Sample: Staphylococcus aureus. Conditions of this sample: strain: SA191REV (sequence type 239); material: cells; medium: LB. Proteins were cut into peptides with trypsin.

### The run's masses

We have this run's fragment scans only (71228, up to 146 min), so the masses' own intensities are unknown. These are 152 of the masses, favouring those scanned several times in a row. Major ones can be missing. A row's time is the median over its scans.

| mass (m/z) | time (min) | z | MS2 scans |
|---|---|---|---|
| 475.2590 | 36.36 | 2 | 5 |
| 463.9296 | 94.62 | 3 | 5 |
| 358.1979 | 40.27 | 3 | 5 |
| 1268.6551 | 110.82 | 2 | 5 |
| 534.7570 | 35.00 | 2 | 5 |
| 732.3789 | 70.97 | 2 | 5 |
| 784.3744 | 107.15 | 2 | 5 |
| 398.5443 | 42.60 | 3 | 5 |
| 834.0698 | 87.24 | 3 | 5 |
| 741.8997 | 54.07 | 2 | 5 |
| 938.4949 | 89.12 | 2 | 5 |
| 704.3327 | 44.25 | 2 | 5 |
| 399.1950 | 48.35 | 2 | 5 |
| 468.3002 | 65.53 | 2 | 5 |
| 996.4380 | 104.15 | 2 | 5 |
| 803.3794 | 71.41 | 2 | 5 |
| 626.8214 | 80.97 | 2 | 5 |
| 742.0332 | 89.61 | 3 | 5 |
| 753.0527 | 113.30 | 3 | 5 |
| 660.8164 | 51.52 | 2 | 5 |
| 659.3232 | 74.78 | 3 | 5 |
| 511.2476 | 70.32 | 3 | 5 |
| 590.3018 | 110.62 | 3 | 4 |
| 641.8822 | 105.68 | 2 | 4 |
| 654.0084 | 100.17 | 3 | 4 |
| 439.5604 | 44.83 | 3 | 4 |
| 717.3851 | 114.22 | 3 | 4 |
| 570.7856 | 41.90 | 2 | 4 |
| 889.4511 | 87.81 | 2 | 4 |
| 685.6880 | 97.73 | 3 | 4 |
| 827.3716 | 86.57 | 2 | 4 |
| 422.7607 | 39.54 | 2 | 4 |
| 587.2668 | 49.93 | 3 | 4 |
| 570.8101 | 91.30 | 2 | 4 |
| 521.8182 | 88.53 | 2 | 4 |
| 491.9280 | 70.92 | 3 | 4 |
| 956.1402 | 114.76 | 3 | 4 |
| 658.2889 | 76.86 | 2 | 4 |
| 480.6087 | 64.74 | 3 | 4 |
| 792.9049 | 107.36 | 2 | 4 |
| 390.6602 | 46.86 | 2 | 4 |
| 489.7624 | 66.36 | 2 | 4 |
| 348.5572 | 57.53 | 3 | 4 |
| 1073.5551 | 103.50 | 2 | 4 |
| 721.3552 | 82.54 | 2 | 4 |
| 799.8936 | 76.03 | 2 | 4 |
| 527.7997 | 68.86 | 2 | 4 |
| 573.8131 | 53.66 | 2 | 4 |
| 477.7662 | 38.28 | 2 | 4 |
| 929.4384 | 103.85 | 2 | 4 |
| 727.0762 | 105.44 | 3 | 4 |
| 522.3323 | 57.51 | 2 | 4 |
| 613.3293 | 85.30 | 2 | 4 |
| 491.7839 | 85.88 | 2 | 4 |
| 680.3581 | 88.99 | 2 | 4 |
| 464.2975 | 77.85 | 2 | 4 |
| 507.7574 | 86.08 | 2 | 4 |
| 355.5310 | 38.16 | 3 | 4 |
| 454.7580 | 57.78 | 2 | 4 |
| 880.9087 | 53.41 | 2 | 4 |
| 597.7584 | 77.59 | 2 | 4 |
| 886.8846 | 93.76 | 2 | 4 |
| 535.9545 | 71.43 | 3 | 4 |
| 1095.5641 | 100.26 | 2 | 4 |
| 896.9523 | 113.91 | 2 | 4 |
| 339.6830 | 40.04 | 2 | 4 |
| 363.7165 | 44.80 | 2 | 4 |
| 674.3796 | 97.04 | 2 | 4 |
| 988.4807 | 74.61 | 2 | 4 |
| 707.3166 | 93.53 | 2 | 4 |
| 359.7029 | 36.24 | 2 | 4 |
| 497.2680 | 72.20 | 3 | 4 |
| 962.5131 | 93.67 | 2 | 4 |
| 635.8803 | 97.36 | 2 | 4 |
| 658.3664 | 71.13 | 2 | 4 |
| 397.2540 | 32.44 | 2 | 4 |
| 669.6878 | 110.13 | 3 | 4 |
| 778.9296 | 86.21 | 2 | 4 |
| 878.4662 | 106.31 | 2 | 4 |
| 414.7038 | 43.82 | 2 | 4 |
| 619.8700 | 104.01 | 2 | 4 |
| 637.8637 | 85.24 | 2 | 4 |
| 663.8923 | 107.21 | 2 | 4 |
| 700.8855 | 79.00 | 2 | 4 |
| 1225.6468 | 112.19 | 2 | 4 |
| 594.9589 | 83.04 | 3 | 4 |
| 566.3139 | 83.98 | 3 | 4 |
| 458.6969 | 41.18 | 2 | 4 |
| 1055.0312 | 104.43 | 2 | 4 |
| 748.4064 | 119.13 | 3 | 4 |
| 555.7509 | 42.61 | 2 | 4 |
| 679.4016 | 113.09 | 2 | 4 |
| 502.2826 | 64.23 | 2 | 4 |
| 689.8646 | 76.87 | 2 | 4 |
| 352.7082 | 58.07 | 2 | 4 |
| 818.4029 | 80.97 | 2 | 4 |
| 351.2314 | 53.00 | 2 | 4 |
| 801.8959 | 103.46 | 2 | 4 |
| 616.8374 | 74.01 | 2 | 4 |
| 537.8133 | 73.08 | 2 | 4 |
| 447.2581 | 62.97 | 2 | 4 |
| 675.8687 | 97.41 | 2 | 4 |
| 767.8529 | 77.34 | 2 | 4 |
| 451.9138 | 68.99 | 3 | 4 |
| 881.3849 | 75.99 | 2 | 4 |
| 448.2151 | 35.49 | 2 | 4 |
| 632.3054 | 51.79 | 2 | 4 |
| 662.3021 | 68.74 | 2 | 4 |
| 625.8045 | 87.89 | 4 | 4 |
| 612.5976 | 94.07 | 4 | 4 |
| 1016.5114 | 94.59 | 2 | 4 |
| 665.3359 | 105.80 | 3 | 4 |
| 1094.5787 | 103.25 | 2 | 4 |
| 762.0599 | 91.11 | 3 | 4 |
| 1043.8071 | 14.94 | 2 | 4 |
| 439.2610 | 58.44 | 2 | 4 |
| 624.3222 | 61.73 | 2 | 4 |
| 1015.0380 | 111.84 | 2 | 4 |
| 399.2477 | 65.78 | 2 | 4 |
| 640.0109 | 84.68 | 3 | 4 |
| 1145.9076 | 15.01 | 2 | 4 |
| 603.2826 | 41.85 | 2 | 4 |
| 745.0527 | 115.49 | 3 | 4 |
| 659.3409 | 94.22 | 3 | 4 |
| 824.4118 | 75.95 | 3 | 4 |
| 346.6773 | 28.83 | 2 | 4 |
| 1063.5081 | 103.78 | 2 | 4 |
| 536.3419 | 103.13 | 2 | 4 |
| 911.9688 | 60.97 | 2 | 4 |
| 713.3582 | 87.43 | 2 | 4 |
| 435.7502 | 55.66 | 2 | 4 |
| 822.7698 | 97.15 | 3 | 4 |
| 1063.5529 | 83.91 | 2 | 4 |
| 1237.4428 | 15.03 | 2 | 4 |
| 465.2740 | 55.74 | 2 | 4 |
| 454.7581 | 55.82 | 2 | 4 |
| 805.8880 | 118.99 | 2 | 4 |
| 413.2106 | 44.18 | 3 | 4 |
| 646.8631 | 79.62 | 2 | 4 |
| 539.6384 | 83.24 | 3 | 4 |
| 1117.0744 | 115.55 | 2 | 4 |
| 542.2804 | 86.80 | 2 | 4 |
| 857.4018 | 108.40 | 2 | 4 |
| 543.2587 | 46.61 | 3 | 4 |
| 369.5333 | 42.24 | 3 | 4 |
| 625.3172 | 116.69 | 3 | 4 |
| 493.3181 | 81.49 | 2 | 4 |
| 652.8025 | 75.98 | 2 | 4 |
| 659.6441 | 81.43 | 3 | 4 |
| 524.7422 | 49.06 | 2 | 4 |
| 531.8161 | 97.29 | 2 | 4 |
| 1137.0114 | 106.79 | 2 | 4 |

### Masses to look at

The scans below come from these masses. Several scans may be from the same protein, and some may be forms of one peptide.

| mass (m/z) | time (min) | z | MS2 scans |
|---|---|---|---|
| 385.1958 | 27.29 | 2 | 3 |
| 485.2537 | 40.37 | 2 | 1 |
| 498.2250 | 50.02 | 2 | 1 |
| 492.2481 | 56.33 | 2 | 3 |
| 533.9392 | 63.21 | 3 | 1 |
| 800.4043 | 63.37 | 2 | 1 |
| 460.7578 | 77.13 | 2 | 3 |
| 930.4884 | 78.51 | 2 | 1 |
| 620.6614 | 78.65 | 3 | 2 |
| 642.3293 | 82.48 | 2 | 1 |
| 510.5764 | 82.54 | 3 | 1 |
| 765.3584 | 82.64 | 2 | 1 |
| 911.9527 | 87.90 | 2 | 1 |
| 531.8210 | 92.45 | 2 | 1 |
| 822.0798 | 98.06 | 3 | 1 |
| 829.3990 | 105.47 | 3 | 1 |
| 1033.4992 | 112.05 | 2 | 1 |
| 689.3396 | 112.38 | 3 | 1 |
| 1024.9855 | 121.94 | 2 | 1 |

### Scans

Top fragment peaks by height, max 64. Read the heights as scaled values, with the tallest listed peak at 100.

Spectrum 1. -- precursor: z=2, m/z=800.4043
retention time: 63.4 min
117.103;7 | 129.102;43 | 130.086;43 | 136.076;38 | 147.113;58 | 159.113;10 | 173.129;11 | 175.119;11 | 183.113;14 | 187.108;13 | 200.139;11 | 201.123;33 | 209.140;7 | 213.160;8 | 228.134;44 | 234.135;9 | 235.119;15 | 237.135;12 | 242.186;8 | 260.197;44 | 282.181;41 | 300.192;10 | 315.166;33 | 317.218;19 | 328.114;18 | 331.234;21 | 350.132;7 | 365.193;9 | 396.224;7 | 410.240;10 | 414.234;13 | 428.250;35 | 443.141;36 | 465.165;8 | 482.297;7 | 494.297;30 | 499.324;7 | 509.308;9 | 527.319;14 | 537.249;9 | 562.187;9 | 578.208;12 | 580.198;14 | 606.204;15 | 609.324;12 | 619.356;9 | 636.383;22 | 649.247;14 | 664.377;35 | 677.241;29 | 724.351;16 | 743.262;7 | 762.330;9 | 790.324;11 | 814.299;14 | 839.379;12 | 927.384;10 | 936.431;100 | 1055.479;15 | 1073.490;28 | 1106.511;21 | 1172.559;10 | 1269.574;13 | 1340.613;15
Fragment ions: y1 = 147.11, y2 = 260.20, y3 = 331.23, y4 = 494.30, y5 = 609.32, y6 = 724.35, y7 = 839.38, y8 = 936.43, y9 = 1073.49, y9²⁺ = 537.25, y10 = 1172.56, b2 = 201.12, b3 = 300.19, b4 = 428.25, b5 = 527.32, b6 = 664.38, b10 = 1106.51, b11 = 1269.57, b12 = 1340.61, y1-H2O = 129.10, y1-NH3 = 130.09, y2-H2O = 242.19, y9-H2O = 1055.48, b2-H2O = 183.11, b3-H2O = 282.18, b4-H2O = 410.24, b5-H2O = 509.31, a2 = 173.13, a5 = 499.32, a6 = 636.38, internal SV-CO = 159.11, internal SV = 187.11, internal VQ-CO = 200.14, internal VH-CO = 209.14, internal VQ = 228.13, internal HP = 235.12, internal VH = 237.14, internal SVQ = 315.17, internal PDD = 328.11, internal DYA = 350.13, internal QVH = 365.19, internal SVQV = 414.23, internal PDDD = 443.14, internal PDDDY = 606.20, internal PDDDYA = 677.24, Imm-Y = 136.08
Best candidate: LSVQVHPDDDYALK
Match probability: 99%

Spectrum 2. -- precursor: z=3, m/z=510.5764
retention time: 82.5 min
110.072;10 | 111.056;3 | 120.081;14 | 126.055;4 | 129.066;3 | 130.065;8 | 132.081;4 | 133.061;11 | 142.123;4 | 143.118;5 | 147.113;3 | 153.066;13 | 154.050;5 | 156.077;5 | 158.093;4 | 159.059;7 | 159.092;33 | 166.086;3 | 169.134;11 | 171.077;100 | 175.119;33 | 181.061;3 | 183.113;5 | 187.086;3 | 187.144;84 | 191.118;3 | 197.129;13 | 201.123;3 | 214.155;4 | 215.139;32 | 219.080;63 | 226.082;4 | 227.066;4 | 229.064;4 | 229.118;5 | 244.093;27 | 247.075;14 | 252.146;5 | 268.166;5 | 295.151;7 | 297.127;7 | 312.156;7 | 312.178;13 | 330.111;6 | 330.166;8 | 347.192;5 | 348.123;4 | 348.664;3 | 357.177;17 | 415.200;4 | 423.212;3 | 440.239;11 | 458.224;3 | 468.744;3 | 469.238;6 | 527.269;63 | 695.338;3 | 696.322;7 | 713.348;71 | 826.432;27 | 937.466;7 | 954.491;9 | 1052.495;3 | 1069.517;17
Fragment ions: y1 = 175.12, y2 = 312.18, y3 = 440.24, y4 = 527.27, y5 = 713.35, y5²⁺ = 357.18, y6 = 826.43, y7 = 954.49, y8 = 1069.52, b2 = 247.08, b3 = 348.12, y1-NH3 = 158.09, y2-NH3 = 295.15, y3-NH3 = 423.21, y5-H2O = 695.34, y5-NH3 = 696.32, y5-NH3²⁺ = 348.66, y7-NH3 = 937.47, y7-H2O²⁺ = 468.74, y7-NH3²⁺ = 469.24, y8-NH3 = 1052.50, b2-H2O = 229.06, b3-H2O = 330.11, a2 = 219.08, internal TL-CO = 187.14, internal TL-H2O = 197.13, internal LD-CO = 201.12, internal TL = 215.14, internal LD = 229.12, internal DQ = 244.09, internal TLD-H2O = 312.16, internal TLD = 330.17, internal TLDQ = 458.22, Imm-H = 110.07, Imm-W = 159.09
Best candidate: DMTLDQLWSQHR
Match probability: 99%

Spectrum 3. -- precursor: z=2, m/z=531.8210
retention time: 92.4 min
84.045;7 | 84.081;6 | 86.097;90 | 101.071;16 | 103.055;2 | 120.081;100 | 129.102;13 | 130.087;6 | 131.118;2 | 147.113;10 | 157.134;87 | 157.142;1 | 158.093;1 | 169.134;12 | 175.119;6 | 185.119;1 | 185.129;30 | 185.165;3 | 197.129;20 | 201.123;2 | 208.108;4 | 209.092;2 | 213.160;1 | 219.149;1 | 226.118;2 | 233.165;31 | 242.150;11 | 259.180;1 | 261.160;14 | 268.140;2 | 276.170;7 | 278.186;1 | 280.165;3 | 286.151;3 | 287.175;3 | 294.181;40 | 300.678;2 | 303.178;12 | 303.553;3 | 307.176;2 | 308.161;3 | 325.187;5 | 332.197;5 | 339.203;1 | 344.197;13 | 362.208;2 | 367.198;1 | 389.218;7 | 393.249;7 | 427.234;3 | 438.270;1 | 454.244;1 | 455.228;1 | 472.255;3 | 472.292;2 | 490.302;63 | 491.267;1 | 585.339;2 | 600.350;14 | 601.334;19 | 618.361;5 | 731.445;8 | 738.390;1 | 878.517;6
Fragment ions: y1 = 147.11, y2 = 294.18, y3 = 393.25, y4 = 490.30, y5 = 618.36, y6 = 731.45, y7 = 878.52, b2 = 185.13, b3 = 332.20, y1-H2O = 129.10, y1-NH3 = 130.09, y2-H2O = 276.17, y4-H2O = 472.29, y5-NH3 = 601.33, a2 = 157.13, internal PV-CO = 169.13, internal PV = 197.13, internal QP = 226.12, internal LF-CO = 233.17, internal LQ = 242.15, internal LF = 261.16, internal QPV = 325.19, internal LQP = 339.20, internal PVF = 344.20, internal FLQ = 389.22, internal LQPV = 438.27, internal QPVF = 472.26, Imm-Q-NH3 = 84.05, Imm-K-NH3 = 84.08, Imm-L/I = 86.10, Imm-Q = 101.07, Imm-F = 120.08
Best candidate: ALFLQPVFK
Match probability: 99%

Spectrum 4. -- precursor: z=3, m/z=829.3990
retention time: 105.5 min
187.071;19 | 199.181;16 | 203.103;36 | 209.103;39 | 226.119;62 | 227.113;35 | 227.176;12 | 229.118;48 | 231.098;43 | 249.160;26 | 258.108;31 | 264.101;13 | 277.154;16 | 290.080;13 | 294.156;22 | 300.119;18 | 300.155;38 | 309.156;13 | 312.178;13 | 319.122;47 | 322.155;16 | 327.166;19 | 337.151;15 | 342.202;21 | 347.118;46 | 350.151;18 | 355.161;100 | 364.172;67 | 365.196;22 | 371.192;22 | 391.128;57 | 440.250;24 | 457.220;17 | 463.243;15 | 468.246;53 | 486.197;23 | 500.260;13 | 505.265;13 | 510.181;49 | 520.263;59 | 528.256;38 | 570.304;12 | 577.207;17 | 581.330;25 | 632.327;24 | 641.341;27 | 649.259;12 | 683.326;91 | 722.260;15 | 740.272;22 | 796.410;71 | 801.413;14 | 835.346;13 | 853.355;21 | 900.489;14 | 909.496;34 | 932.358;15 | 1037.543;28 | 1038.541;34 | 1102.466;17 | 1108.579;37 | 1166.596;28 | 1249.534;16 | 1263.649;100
Fragment ions: y2 = 227.11, y3 = 364.17, y4 = 463.24, y5 = 520.26, y6 = 683.33, y7 = 796.41, y8 = 909.50, y9 = 1038.54, y11 = 1166.60, y12 = 1263.65, y12²⁺ = 632.33, b2 = 231.10, b3 = 391.13, b4 = 577.21, b5 = 740.27, b6 = 853.36, y2-H2O = 209.10, b5-H2O = 722.26, b6-H2O = 835.35, a2 = 203.10, internal DA = 187.07, internal IL-CO = 199.18, internal APG = 226.12, internal IL = 227.18, internal LD = 229.12, internal YI-CO = 249.16, internal DAA = 258.11, internal YI = 277.15, internal EC[+57.0215] = 290.08, internal GVH = 294.16, internal LDA = 300.16, internal C[+57.0215]W-CO = 319.12, internal WY-CO = 322.16, internal ILD = 342.20, internal C[+57.0215]W = 347.12, internal WY = 350.15, internal DAAP = 355.16, internal GVHA = 365.20, internal LDAA = 371.19, internal YGVH = 457.22, internal PGAEI = 468.25, internal YILD = 505.27, internal C[+57.0215]WY = 510.18, internal PGAEII = 581.33
Best candidate: TEC[+57.0215]WYILDAAPGAEIIYGVHAH
Match probability: 99%

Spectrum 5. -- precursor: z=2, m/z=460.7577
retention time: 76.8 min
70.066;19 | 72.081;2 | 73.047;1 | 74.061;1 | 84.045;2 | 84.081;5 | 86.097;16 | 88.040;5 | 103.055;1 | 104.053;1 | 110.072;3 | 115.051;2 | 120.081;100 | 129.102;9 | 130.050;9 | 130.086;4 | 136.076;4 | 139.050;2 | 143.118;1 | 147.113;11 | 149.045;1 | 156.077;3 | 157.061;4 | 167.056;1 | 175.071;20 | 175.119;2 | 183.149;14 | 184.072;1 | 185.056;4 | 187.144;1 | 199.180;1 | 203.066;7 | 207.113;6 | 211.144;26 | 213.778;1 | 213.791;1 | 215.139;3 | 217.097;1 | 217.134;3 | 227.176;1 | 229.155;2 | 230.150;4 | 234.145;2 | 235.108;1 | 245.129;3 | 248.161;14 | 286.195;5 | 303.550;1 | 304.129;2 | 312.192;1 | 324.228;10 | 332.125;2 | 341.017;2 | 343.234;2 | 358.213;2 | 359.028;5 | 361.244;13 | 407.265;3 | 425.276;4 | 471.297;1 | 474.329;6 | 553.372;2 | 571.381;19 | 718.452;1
Fragment ions: y1 = 147.11, y2 = 248.16, y3 = 361.24, y4 = 474.33, y5 = 571.38, y5²⁺ = 286.20, y6 = 718.45, b2 = 203.07, y1-H2O = 129.10, y1-NH3 = 130.09, y2-H2O = 230.15, y3-H2O = 343.23, y4-NH3²⁺ = 229.16, y5-H2O = 553.37, b2-H2O = 185.06, b3-H2O = 332.13, a1 = 88.04, a2 = 175.07, internal PL-CO = 183.15, internal LT-CO = 187.14, internal LL-CO = 199.18, internal SF-CO = 207.11, internal PL = 211.14, internal LT = 215.14, internal SF-H2O = 217.10, internal FP-CO = 217.13, internal LL = 227.18, internal SF = 235.11, internal FP = 245.13, internal PLL = 324.23, internal FPL = 358.21, internal PLLT = 425.28, internal FPLL = 471.30, Imm-P = 70.07, Imm-T = 74.06, Imm-K-NH3 = 84.08, Imm-L/I = 86.10, Imm-F = 120.08
Best candidate: DSFPLLTK
Match probability: 99%

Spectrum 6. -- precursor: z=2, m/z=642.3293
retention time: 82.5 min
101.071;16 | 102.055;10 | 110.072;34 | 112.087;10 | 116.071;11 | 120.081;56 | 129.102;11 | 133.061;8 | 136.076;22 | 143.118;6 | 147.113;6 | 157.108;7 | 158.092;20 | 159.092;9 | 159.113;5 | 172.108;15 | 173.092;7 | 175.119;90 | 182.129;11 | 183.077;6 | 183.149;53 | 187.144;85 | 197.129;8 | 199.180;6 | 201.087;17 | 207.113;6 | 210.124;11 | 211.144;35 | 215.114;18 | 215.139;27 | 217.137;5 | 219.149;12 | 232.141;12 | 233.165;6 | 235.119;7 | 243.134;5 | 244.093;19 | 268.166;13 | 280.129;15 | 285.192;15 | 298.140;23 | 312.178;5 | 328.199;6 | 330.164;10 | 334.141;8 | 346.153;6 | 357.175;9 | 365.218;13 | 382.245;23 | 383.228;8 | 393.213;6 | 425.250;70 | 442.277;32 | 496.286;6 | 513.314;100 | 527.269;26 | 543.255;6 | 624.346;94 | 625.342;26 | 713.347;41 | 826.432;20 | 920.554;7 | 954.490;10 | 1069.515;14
Compared with scan 2, this peptide measures about 246.06 Da lighter. Recurring here: that scan's y1, y2, y4, y5, y5²⁺, y6, y7 and y8.
Fragment ions: y1 = 175.12, y2 = 312.18, y4 = 527.27, y5 = 713.35, y5²⁺ = 357.18, y6 = 826.43, y7 = 954.49, y8 = 1069.52, b2 = 215.14, b3 = 330.16, y1-H2O = 157.11, y1-NH3 = 158.09, b2-H2O = 197.13, a2 = 187.14, internal DQLW = 543.26, Imm-Q = 101.07, Imm-H = 110.07, Imm-R-NH3 = 112.09, Imm-W = 159.09
Best candidate: TLDQLWSQHR
Match probability: 99%

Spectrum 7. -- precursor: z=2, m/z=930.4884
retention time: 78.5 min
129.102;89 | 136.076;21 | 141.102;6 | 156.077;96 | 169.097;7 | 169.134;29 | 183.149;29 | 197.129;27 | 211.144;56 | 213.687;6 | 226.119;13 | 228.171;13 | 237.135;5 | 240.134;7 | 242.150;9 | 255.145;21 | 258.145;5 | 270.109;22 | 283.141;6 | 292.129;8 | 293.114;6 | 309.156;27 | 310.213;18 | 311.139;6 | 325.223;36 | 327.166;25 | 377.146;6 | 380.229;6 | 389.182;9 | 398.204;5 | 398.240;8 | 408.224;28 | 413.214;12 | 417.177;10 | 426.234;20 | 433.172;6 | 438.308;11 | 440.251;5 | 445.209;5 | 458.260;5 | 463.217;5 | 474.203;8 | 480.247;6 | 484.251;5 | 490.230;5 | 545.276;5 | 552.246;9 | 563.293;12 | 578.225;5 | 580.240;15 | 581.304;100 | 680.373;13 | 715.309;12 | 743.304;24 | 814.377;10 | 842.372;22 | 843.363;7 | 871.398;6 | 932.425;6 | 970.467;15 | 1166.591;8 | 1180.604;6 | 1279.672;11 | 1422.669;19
Fragment ions: y1 = 156.08, y2 = 255.15, y4 = 413.21, y5 = 484.25, y6 = 581.30, y7 = 680.37, y13 = 1422.67, b2 = 211.14, b3 = 310.21, b4 = 438.31, b10 = 1180.60, b11 = 1279.67, y2-H2O = 237.14, y6-H2O = 563.29, a2 = 183.15, internal PA-CO = 141.10, internal PA = 169.10, internal PV-CO = 169.13, internal PV = 197.13, internal PAG = 226.12, internal VK = 228.17, internal GTV-H2O = 240.13, internal GTV = 258.15, internal PGD = 270.11, internal FY-CO = 283.14, internal FY = 311.14, internal PVK = 325.22, internal PAGT = 327.17, internal KPGD = 398.20, internal PGDF = 417.18, internal PAGTV = 426.23, internal FYY = 474.20, internal PGDFY = 580.24, internal PGDFYY = 743.30, Imm-Y = 136.08
Best candidate: IPVKPGDFYYVPAGTVH
Match probability: 99%

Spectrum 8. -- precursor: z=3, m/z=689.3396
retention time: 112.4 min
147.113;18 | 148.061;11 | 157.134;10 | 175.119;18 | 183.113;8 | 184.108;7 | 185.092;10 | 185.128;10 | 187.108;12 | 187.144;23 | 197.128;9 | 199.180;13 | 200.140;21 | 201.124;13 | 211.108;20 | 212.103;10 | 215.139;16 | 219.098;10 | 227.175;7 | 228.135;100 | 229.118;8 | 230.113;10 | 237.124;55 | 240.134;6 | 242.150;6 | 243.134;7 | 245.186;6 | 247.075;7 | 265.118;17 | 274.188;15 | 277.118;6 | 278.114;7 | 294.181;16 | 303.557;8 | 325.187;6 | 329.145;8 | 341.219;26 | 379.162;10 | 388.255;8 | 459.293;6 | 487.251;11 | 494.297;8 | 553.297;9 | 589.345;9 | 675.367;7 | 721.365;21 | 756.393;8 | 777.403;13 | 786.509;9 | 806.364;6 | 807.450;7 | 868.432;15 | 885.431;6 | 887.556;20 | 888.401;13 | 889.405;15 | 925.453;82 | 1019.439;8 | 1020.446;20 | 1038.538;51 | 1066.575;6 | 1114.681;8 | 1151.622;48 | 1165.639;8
Fragment ions: y1 = 147.11, y2 = 294.18, y4 = 494.30, y6 = 756.39, y7 = 885.43, b2 = 230.11, b2-H2O = 212.10, b3-H2O = 325.19, b5-H2O = 553.30
Best candidate: QTLIDMIDNHEFDSLFK
Match probability: 90%
Likely co-fragmented peptide: VQLIGFGNFEVR [z=2] - y1 = 175.12, b2 = 228.14, y2 = 274.19, b3 = 341.22, y6 = 721.37, y7 = 868.43, y8 = 925.45, y9 = 1038.54, y10 = 1151.62

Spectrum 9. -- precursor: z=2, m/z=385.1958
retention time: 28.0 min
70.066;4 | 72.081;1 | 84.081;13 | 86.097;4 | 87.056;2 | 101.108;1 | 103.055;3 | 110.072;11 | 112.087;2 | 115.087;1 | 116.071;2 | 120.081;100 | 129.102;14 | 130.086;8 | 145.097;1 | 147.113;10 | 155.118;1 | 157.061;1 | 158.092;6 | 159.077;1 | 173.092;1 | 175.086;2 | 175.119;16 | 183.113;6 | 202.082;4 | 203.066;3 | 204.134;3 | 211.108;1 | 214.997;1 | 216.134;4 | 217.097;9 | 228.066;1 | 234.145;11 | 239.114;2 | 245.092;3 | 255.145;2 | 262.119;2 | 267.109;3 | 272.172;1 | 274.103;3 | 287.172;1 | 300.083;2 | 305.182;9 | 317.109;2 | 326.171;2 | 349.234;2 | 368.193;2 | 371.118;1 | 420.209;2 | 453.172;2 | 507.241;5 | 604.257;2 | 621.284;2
Fragment ions: y1 = 147.11, y2 = 204.13, b2 = 267.11, b4 = 453.17, y1-H2O = 129.10, y1-NH3 = 130.09, a2 = 239.11, Imm-K-NH3 = 84.08, Imm-L/I = 86.10, Imm-K = 101.11, Imm-H = 110.07
Best candidate: HEGELGK
Match probability: 90%

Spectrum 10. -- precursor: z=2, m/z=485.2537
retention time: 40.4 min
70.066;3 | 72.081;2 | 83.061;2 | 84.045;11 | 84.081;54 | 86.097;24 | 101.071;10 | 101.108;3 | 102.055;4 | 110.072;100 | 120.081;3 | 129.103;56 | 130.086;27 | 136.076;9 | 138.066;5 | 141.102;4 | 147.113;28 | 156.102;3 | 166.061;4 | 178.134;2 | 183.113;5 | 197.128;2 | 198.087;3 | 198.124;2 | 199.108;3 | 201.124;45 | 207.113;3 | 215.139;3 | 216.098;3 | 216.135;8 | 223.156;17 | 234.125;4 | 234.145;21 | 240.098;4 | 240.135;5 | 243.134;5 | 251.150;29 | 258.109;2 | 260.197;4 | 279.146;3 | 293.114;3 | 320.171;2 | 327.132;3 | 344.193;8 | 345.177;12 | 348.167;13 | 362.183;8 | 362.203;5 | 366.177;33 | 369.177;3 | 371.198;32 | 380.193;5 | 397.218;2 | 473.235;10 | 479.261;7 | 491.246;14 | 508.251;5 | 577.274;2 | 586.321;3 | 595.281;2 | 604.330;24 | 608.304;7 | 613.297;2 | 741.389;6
Fragment ions: y1 = 147.11, y2 = 234.15, y3 = 362.20, y4 = 491.25, y5 = 604.33, y6 = 741.39, y6²⁺ = 371.20, b3 = 366.18, b4 = 479.26, b4²⁺ = 240.14, b5 = 608.30, y1-H2O = 129.10, y1-NH3 = 130.09, y2-H2O = 216.14, y3-H2O = 344.19, y3-NH3 = 345.18, y4-H2O = 473.24, y5-H2O = 586.32, b3-H2O = 348.17, a2 = 201.12, internal QS-H2O = 198.09, internal LE-CO = 215.14, internal QS = 216.10, internal LH-CO = 223.16, internal EQ-H2O = 240.10, internal LE = 243.13, internal LH = 251.15, internal EQ = 258.11, internal HLE-H2O = 362.18, internal HLE = 380.19, internal HLEQ = 508.25, Imm-E-H2O = 84.05, Imm-K-NH3 = 84.08, Imm-L/I = 86.10, Imm-Q = 101.07, Imm-K = 101.11, Imm-E = 102.06, Imm-H = 110.07
Best candidate: DLHLEQSK
Match probability: 50%
Runners-up: DLHIEQSK, probability 50%
The I/L forms fit the peaks equally well.

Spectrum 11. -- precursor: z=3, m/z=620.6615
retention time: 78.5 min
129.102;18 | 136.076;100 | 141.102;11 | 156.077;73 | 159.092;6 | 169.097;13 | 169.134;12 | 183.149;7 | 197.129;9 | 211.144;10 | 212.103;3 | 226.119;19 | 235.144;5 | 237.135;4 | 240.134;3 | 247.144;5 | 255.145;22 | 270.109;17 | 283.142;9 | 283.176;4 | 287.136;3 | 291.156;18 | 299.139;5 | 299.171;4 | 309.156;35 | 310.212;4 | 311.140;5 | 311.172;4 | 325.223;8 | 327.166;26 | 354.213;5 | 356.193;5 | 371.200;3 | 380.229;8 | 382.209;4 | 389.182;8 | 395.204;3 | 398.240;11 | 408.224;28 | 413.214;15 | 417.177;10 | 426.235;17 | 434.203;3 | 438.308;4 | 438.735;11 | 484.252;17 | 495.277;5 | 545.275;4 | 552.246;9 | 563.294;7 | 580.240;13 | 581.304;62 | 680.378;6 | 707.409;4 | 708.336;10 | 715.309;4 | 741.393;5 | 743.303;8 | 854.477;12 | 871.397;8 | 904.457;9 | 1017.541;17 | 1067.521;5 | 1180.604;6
The same neutral mass as scan 7, at another charge and at about the same time. Shared peaks include that scan's b4, b10, y1, y2, y4, y5, y6 and y7.
Fragment ions: y1 = 156.08, y2 = 255.15, y3 = 356.19, y4 = 413.21, y5 = 484.25, y6 = 581.30, y6²⁺ = 291.16, y7 = 680.38, b2 = 211.14, b3 = 310.21, b4 = 438.31, b7 = 707.41, b8 = 854.48, b9 = 1017.54, b10 = 1180.60, y2-H2O = 237.14, y4-H2O = 395.20, y6-H2O = 563.29, a2 = 183.15, internal PA-CO = 141.10, internal PA = 169.10, internal PV-CO = 169.13, internal PV = 197.13, internal PAG = 226.12, internal PGD = 270.11, internal FY-CO = 283.14, internal KPG = 283.18, internal FY = 311.14, internal PVK = 325.22, internal PAGT = 327.17, internal PGDF = 417.18, internal PAGTV = 426.24, internal PGDFY = 580.24, internal PGDFYY = 743.30, Imm-Y = 136.08
Best candidate: IPVKPGDFYYVPAGTVH
Match probability: 99%

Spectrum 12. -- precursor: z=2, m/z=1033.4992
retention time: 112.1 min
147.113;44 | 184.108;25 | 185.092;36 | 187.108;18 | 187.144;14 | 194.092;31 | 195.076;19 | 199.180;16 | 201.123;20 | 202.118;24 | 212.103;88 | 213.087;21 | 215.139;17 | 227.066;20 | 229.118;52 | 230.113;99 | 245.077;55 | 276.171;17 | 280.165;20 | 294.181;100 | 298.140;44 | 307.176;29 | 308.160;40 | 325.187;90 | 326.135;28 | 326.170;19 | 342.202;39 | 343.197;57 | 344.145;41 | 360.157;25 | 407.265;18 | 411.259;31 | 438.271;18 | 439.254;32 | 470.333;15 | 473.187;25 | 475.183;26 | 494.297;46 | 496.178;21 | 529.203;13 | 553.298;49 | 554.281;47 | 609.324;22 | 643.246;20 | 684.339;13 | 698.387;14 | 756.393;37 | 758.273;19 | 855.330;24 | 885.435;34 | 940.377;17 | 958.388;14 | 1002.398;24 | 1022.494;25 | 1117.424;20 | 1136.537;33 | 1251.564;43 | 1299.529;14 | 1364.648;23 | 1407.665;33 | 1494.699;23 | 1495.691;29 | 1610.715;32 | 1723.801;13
Same neutral mass as scan 8, at another charge and at about the same time. Recurring here: scan 8's b2, y1, y2, y4, y6 and y7.
Fragment ions: y1 = 147.11, y2 = 294.18, y3 = 407.27, y4 = 494.30, y5 = 609.32, y6 = 756.39, y7 = 885.44, y8 = 1022.49, y9 = 1136.54, y10 = 1251.56, y11 = 1364.65, y12 = 1495.69, y13 = 1610.72, y14 = 1723.80, b2 = 230.11, b3 = 343.20, y2-H2O = 276.17, b2-H2O = 212.10, b2-NH3 = 213.09, b3-H2O = 325.19, b3-NH3 = 326.17, b4-H2O = 438.27, b4-NH3 = 439.25, b5-H2O = 553.30, b5-NH3 = 554.28, b6-H2O = 684.34, a2 = 202.12, internal TL-CO = 187.14, internal SL = 201.12, internal TL = 215.14, internal ID = 229.12, internal LID = 342.20, internal IDM = 360.16, internal DMID = 475.18, internal DNHE = 496.18, internal HEFD = 529.20
Best candidate: QTLIDMIDNHEFDSLFK
Match probability: 99%

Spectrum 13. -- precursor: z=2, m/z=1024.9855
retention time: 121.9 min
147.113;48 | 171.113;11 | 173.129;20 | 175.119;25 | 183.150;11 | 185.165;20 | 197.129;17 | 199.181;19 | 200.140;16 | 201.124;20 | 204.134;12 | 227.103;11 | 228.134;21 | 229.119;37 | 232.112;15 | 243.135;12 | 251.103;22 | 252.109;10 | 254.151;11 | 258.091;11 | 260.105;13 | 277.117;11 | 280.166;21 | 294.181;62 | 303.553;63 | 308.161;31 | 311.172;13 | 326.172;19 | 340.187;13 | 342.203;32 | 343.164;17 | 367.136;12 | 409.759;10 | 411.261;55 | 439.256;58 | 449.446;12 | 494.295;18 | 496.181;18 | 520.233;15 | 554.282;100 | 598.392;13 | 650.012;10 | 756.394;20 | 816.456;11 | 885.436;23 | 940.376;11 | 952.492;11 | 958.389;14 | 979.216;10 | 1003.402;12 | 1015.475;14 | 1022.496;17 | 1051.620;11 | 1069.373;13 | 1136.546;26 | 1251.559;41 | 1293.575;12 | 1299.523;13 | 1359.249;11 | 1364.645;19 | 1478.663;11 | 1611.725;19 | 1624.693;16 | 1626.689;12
Against scan 12, the neutral mass is about 17.03 Da lighter. Recurring here: that scan's y2, y4, y6, y7, y8, y9, y10 and y11. Moved by the same mass: scan 12's b3 to 326.17.
Fragment ions: y1 = 147.11, y2 = 294.18, y4 = 494.30, y6 = 756.39, y7 = 885.44, y8 = 1022.50, y9 = 1136.55, y10 = 1251.56, y11 = 1364.65, b3 = 326.17, b4 = 439.26, b5 = 554.28, b11 = 1293.58, y12-NH3 = 1478.66, b3-H2O = 308.16, b14-H2O = 1624.69, a4 = 411.26, internal LID = 342.20, internal IDN = 343.16, internal DNH = 367.14, internal DNHE = 496.18
Best candidate: [-17.0265]-QTLIDMIDNHEFDSLFK
Match probability: 99%

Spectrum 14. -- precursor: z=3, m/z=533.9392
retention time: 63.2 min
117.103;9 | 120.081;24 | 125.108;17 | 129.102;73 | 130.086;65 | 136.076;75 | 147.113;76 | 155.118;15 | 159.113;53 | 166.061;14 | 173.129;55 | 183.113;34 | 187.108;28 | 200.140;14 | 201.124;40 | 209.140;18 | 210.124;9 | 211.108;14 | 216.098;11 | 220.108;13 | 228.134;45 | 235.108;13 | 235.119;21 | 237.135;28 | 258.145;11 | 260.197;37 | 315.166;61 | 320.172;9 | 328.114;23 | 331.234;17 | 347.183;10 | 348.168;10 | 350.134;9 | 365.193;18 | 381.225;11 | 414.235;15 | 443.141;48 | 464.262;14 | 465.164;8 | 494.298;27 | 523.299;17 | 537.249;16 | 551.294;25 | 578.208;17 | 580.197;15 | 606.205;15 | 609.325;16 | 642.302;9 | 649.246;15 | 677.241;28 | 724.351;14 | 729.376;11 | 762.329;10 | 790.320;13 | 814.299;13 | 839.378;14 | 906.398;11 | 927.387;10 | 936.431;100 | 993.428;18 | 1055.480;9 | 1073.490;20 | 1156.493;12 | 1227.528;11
Same neutral mass as scan 1, in a different charge state and at about the same time. The peaks in common include scan 1's y3, y4, y5, y6, y7, y8, y9 and y9²⁺.
Fragment ions: y1 = 147.11, y2 = 260.20, y3 = 331.23, y4 = 494.30, y5 = 609.33, y6 = 724.35, y7 = 839.38, y8 = 936.43, y9 = 1073.49, y9²⁺ = 537.25, b2 = 201.12, y1-H2O = 129.10, y1-NH3 = 130.09, y9-H2O = 1055.48, y11-NH3²⁺ = 642.30, b2-H2O = 183.11, a2 = 173.13, internal SV-CO = 159.11, internal SV = 187.11, internal VQ-CO = 200.14, internal VH-CO = 209.14, internal VQ = 228.13, internal YA = 235.11, internal HP = 235.12, internal VH = 237.14, internal SVQ = 315.17, internal PDD = 328.11, internal DYA = 350.13, internal QVH = 365.19, internal SVQV = 414.24, internal PDDD = 443.14, internal VQVH = 464.26, internal DDYA = 465.16, internal PDDDY = 606.21, internal PDDDYA = 677.24, Imm-Y = 136.08
Best candidate: LSVQVHPDDDYALK
Match probability: 99%

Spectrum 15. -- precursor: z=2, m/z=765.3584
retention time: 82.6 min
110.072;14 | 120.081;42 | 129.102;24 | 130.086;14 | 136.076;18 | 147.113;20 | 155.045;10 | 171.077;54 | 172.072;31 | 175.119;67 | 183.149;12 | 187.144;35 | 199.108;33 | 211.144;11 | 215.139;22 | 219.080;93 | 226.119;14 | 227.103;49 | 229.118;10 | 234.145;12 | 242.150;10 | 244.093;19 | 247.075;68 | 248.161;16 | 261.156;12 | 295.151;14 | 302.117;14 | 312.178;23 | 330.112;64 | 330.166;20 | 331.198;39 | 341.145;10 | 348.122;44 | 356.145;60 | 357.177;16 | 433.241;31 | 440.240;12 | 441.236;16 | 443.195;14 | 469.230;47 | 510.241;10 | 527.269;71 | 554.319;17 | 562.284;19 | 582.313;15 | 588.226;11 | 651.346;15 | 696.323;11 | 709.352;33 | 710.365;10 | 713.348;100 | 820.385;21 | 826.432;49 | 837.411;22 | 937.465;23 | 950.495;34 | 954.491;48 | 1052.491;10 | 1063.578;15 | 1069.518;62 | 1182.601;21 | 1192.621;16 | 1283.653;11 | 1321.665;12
Same neutral mass as scan 2, at another charge and at about the same time. Recurring here: scan 2's y1, y2, y3, y4, y5, y6, y7 and y8.
Fragment ions: y1 = 175.12, y2 = 312.18, y3 = 440.24, y4 = 527.27, y5 = 713.35, y6 = 826.43, y7 = 954.49, y8 = 1069.52, y9 = 1182.60, y10 = 1283.65, b2 = 247.08, b3 = 348.12, y2-NH3 = 295.15, y4-NH3 = 510.24, y5-NH3 = 696.32, y7-NH3 = 937.47, y8-NH3 = 1052.49, b3-H2O = 330.11, b4-H2O = 443.20, a2 = 219.08, internal TL-CO = 187.14, internal TL = 215.14, internal LD = 229.12, internal QL = 242.15, internal DQ = 244.09, internal TLD = 330.17, internal LDQ = 357.18, Imm-H = 110.07
Best candidate: DMTLDQLWSQHR
Match probability: 99%

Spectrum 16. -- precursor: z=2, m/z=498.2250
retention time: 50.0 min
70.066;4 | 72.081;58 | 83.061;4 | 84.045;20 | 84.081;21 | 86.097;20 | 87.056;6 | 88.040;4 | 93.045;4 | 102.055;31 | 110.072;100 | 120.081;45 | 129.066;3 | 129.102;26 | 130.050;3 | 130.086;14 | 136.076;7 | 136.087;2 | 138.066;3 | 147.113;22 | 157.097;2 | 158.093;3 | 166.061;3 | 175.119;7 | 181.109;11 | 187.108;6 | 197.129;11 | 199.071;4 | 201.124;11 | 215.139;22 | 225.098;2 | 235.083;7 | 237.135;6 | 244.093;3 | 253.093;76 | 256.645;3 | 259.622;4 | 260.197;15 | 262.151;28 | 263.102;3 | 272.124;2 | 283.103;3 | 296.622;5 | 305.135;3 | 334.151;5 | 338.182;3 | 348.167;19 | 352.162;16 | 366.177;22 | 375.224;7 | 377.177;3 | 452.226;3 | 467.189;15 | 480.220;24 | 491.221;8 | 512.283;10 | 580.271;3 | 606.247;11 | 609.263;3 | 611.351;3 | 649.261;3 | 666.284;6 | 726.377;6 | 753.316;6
Fragment ions: y1 = 175.12, y2 = 262.15, y3 = 377.18, y4 = 491.22, y5 = 606.25, y6 = 753.32, y1-NH3 = 158.09, a1 = 102.06, a2 = 215.14, Imm-E-H2O = 84.05, Imm-L/I = 86.10, Imm-N = 87.06, Imm-D = 88.04, Imm-F = 120.08
Best candidate: ELFDNDSR
Match probability: 99%
Likely co-fragmented peptide: HDINEGVDVHDLK [z=3] - y1 = 147.11, b2 = 253.09, y2 = 260.20, b3 = 366.18, y3 = 375.22, b4 = 480.22, y4 = 512.28, b5 = 609.26, y5 = 611.35, b6 = 666.28, y6 = 726.38

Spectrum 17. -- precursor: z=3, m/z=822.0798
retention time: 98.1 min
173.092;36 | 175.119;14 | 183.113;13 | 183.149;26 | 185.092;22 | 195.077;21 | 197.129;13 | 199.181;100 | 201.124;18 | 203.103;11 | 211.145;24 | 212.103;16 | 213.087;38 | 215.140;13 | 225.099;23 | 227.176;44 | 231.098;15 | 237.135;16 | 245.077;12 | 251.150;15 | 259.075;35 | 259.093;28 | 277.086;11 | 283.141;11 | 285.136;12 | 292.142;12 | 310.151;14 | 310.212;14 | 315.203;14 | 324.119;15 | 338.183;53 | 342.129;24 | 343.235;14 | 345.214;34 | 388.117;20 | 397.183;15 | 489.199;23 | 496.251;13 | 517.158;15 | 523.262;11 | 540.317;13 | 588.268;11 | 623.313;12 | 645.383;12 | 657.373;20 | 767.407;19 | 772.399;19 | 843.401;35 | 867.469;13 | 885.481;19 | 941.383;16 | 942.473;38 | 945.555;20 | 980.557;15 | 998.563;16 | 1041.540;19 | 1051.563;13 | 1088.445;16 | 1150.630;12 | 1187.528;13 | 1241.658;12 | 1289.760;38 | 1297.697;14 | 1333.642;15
Fragment ions: y2 = 173.09, y3 = 310.15, y4 = 397.18, y5 = 496.25, y8 = 767.41, y11 = 1051.56, y12 = 1150.63, y13 = 1297.70, b2 = 227.18, y3-H2O = 292.14, b3-H2O = 310.21, a2 = 199.18
Best candidate: ILTTEDEDIHFVGNISAIVSHPG
Match probability: 90%

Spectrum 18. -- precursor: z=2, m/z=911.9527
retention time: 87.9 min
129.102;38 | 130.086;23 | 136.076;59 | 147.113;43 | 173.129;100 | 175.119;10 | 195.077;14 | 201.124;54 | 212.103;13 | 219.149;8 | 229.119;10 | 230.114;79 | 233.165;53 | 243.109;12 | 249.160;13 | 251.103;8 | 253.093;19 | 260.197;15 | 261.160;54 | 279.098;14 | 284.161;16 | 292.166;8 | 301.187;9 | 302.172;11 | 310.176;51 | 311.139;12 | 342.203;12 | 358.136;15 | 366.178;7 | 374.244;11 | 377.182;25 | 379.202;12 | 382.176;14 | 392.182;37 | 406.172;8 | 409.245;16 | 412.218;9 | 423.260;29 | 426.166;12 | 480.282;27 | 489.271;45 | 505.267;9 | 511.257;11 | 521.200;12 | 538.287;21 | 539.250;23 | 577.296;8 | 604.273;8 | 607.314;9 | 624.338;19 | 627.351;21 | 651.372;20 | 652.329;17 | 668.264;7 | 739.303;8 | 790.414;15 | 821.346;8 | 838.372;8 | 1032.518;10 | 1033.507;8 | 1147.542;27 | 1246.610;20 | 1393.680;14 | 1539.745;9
Fragment ions: y1 = 147.11, y2 = 310.18, y3 = 409.25, y4 = 480.28, y5 = 627.35, y6 = 790.41, y8 = 1032.52, y9 = 1147.54, y10 = 1246.61, y11 = 1393.68, b2 = 201.12, b3 = 302.17, b5 = 577.30, y1-H2O = 129.10, y1-NH3 = 130.09, y2-H2O = 292.17, b3-H2O = 284.16, b4-H2O = 412.22, a2 = 173.13, internal DNQ = 358.14, internal TQF = 377.18, internal YFA = 382.18, internal NQY = 406.17, internal DNQY = 521.20, Imm-Y = 136.08
Best candidate: TVTQFVDNQYFAVYK
Match probability: 99%

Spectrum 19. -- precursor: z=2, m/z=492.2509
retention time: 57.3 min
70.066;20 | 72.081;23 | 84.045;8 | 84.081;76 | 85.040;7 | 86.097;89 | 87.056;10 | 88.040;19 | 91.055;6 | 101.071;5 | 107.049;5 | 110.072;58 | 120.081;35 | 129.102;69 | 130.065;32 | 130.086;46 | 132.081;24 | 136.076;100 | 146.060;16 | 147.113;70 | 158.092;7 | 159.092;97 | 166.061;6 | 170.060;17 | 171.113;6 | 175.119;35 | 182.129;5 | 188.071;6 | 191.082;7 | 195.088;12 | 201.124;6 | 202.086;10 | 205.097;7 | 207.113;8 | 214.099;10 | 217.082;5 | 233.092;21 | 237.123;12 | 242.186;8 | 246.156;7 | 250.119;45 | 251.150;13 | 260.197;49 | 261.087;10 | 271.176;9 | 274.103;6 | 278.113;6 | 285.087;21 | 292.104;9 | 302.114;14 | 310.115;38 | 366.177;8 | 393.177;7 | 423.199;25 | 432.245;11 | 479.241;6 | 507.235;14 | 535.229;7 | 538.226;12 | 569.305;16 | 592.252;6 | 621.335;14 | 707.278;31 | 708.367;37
Fragment ions: y1 = 147.11, y2 = 260.20, y4 = 432.25, y5 = 569.31, b2 = 302.11, y1-H2O = 129.10, y1-NH3 = 130.09, y2-H2O = 242.19, internal HGD = 310.12, internal DIH = 366.18, internal DIHG = 423.20, Imm-K-NH3 = 84.08, Imm-L/I = 86.10, Imm-D = 88.04, Imm-H = 110.07, Imm-W = 159.09
Best candidate: WDIHGDLK
Match probability: 99%

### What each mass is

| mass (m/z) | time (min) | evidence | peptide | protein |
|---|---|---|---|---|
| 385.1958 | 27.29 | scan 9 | HEGELGK | Mannose-6-phosphate isomerase (A0A5S9I5N8) |
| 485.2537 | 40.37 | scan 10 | DLHLEQSK (I or L uncertain) | Mannose-6-phosphate isomerase (A0A5S9I5N8) |
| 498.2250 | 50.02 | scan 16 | ELFDNDSR | Mannose-6-phosphate isomerase (A0A5S9I5N8) |
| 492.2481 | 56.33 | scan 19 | WDIHGDLK | Mannose-6-phosphate isomerase (A0A5S9I5N8) |
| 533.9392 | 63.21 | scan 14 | LSVQVHPDDDYALK | Mannose-6-phosphate isomerase (A0A5S9I5N8) |
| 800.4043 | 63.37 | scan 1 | LSVQVHPDDDYALK | Mannose-6-phosphate isomerase (A0A5S9I5N8) |
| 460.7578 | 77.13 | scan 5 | DSFPLLTK | Mannose-6-phosphate isomerase (A0A5S9I5N8) |
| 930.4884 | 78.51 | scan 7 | IPVKPGDFYYVPAGTVH | Mannose-6-phosphate isomerase (A0A5S9I5N8) |
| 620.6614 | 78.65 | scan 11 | IPVKPGDFYYVPAGTVH | Mannose-6-phosphate isomerase (A0A5S9I5N8) |
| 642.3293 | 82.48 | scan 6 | TLDQLWSQHR | Mannose-6-phosphate isomerase (A0A5S9I5N8) |
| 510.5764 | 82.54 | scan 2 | DMTLDQLWSQHR | Mannose-6-phosphate isomerase (A0A5S9I5N8) |
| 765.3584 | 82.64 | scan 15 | DMTLDQLWSQHR | Mannose-6-phosphate isomerase (A0A5S9I5N8) |
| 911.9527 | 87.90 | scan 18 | TVTQFVDNQYFAVYK | Mannose-6-phosphate isomerase (A0A5S9I5N8) |
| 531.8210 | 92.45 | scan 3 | ALFLQPVFK | Mannose-6-phosphate isomerase (A0A5S9I5N8) |
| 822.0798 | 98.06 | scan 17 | ILTTEDEDIHFVGNISAIVSHPG | Mannose-6-phosphate isomerase (A0A5S9I5N8) |
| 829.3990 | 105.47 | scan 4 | TEC[+57.0215]WYILDAAPGAEIIYGVHAH | Mannose-6-phosphate isomerase (A0A5S9I5N8) |
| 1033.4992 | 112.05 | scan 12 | QTLIDMIDNHEFDSLFK | Mannose-6-phosphate isomerase (A0A5S9I5N8) |
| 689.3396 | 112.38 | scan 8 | QTLIDMIDNHEFDSLFK | Mannose-6-phosphate isomerase (A0A5S9I5N8) |
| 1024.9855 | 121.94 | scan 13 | [-17.0265]-QTLIDMIDNHEFDSLFK | Mannose-6-phosphate isomerase (A0A5S9I5N8) |

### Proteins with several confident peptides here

- Scans 1, 2, 3, 4, 5, 6, 7, 8, 9, 10, 11, 12, 13, 14, 15, 16, 17, 18 and 19: 14 peptides of Mannose-6-phosphate isomerase (TMSFP482_25020, A0A5S9I5N8). These scans cover residues 2-10, 54-81, 89-131, 134-150, 152-168, 203-210, 233-255 and 290-312 of its 312 residues.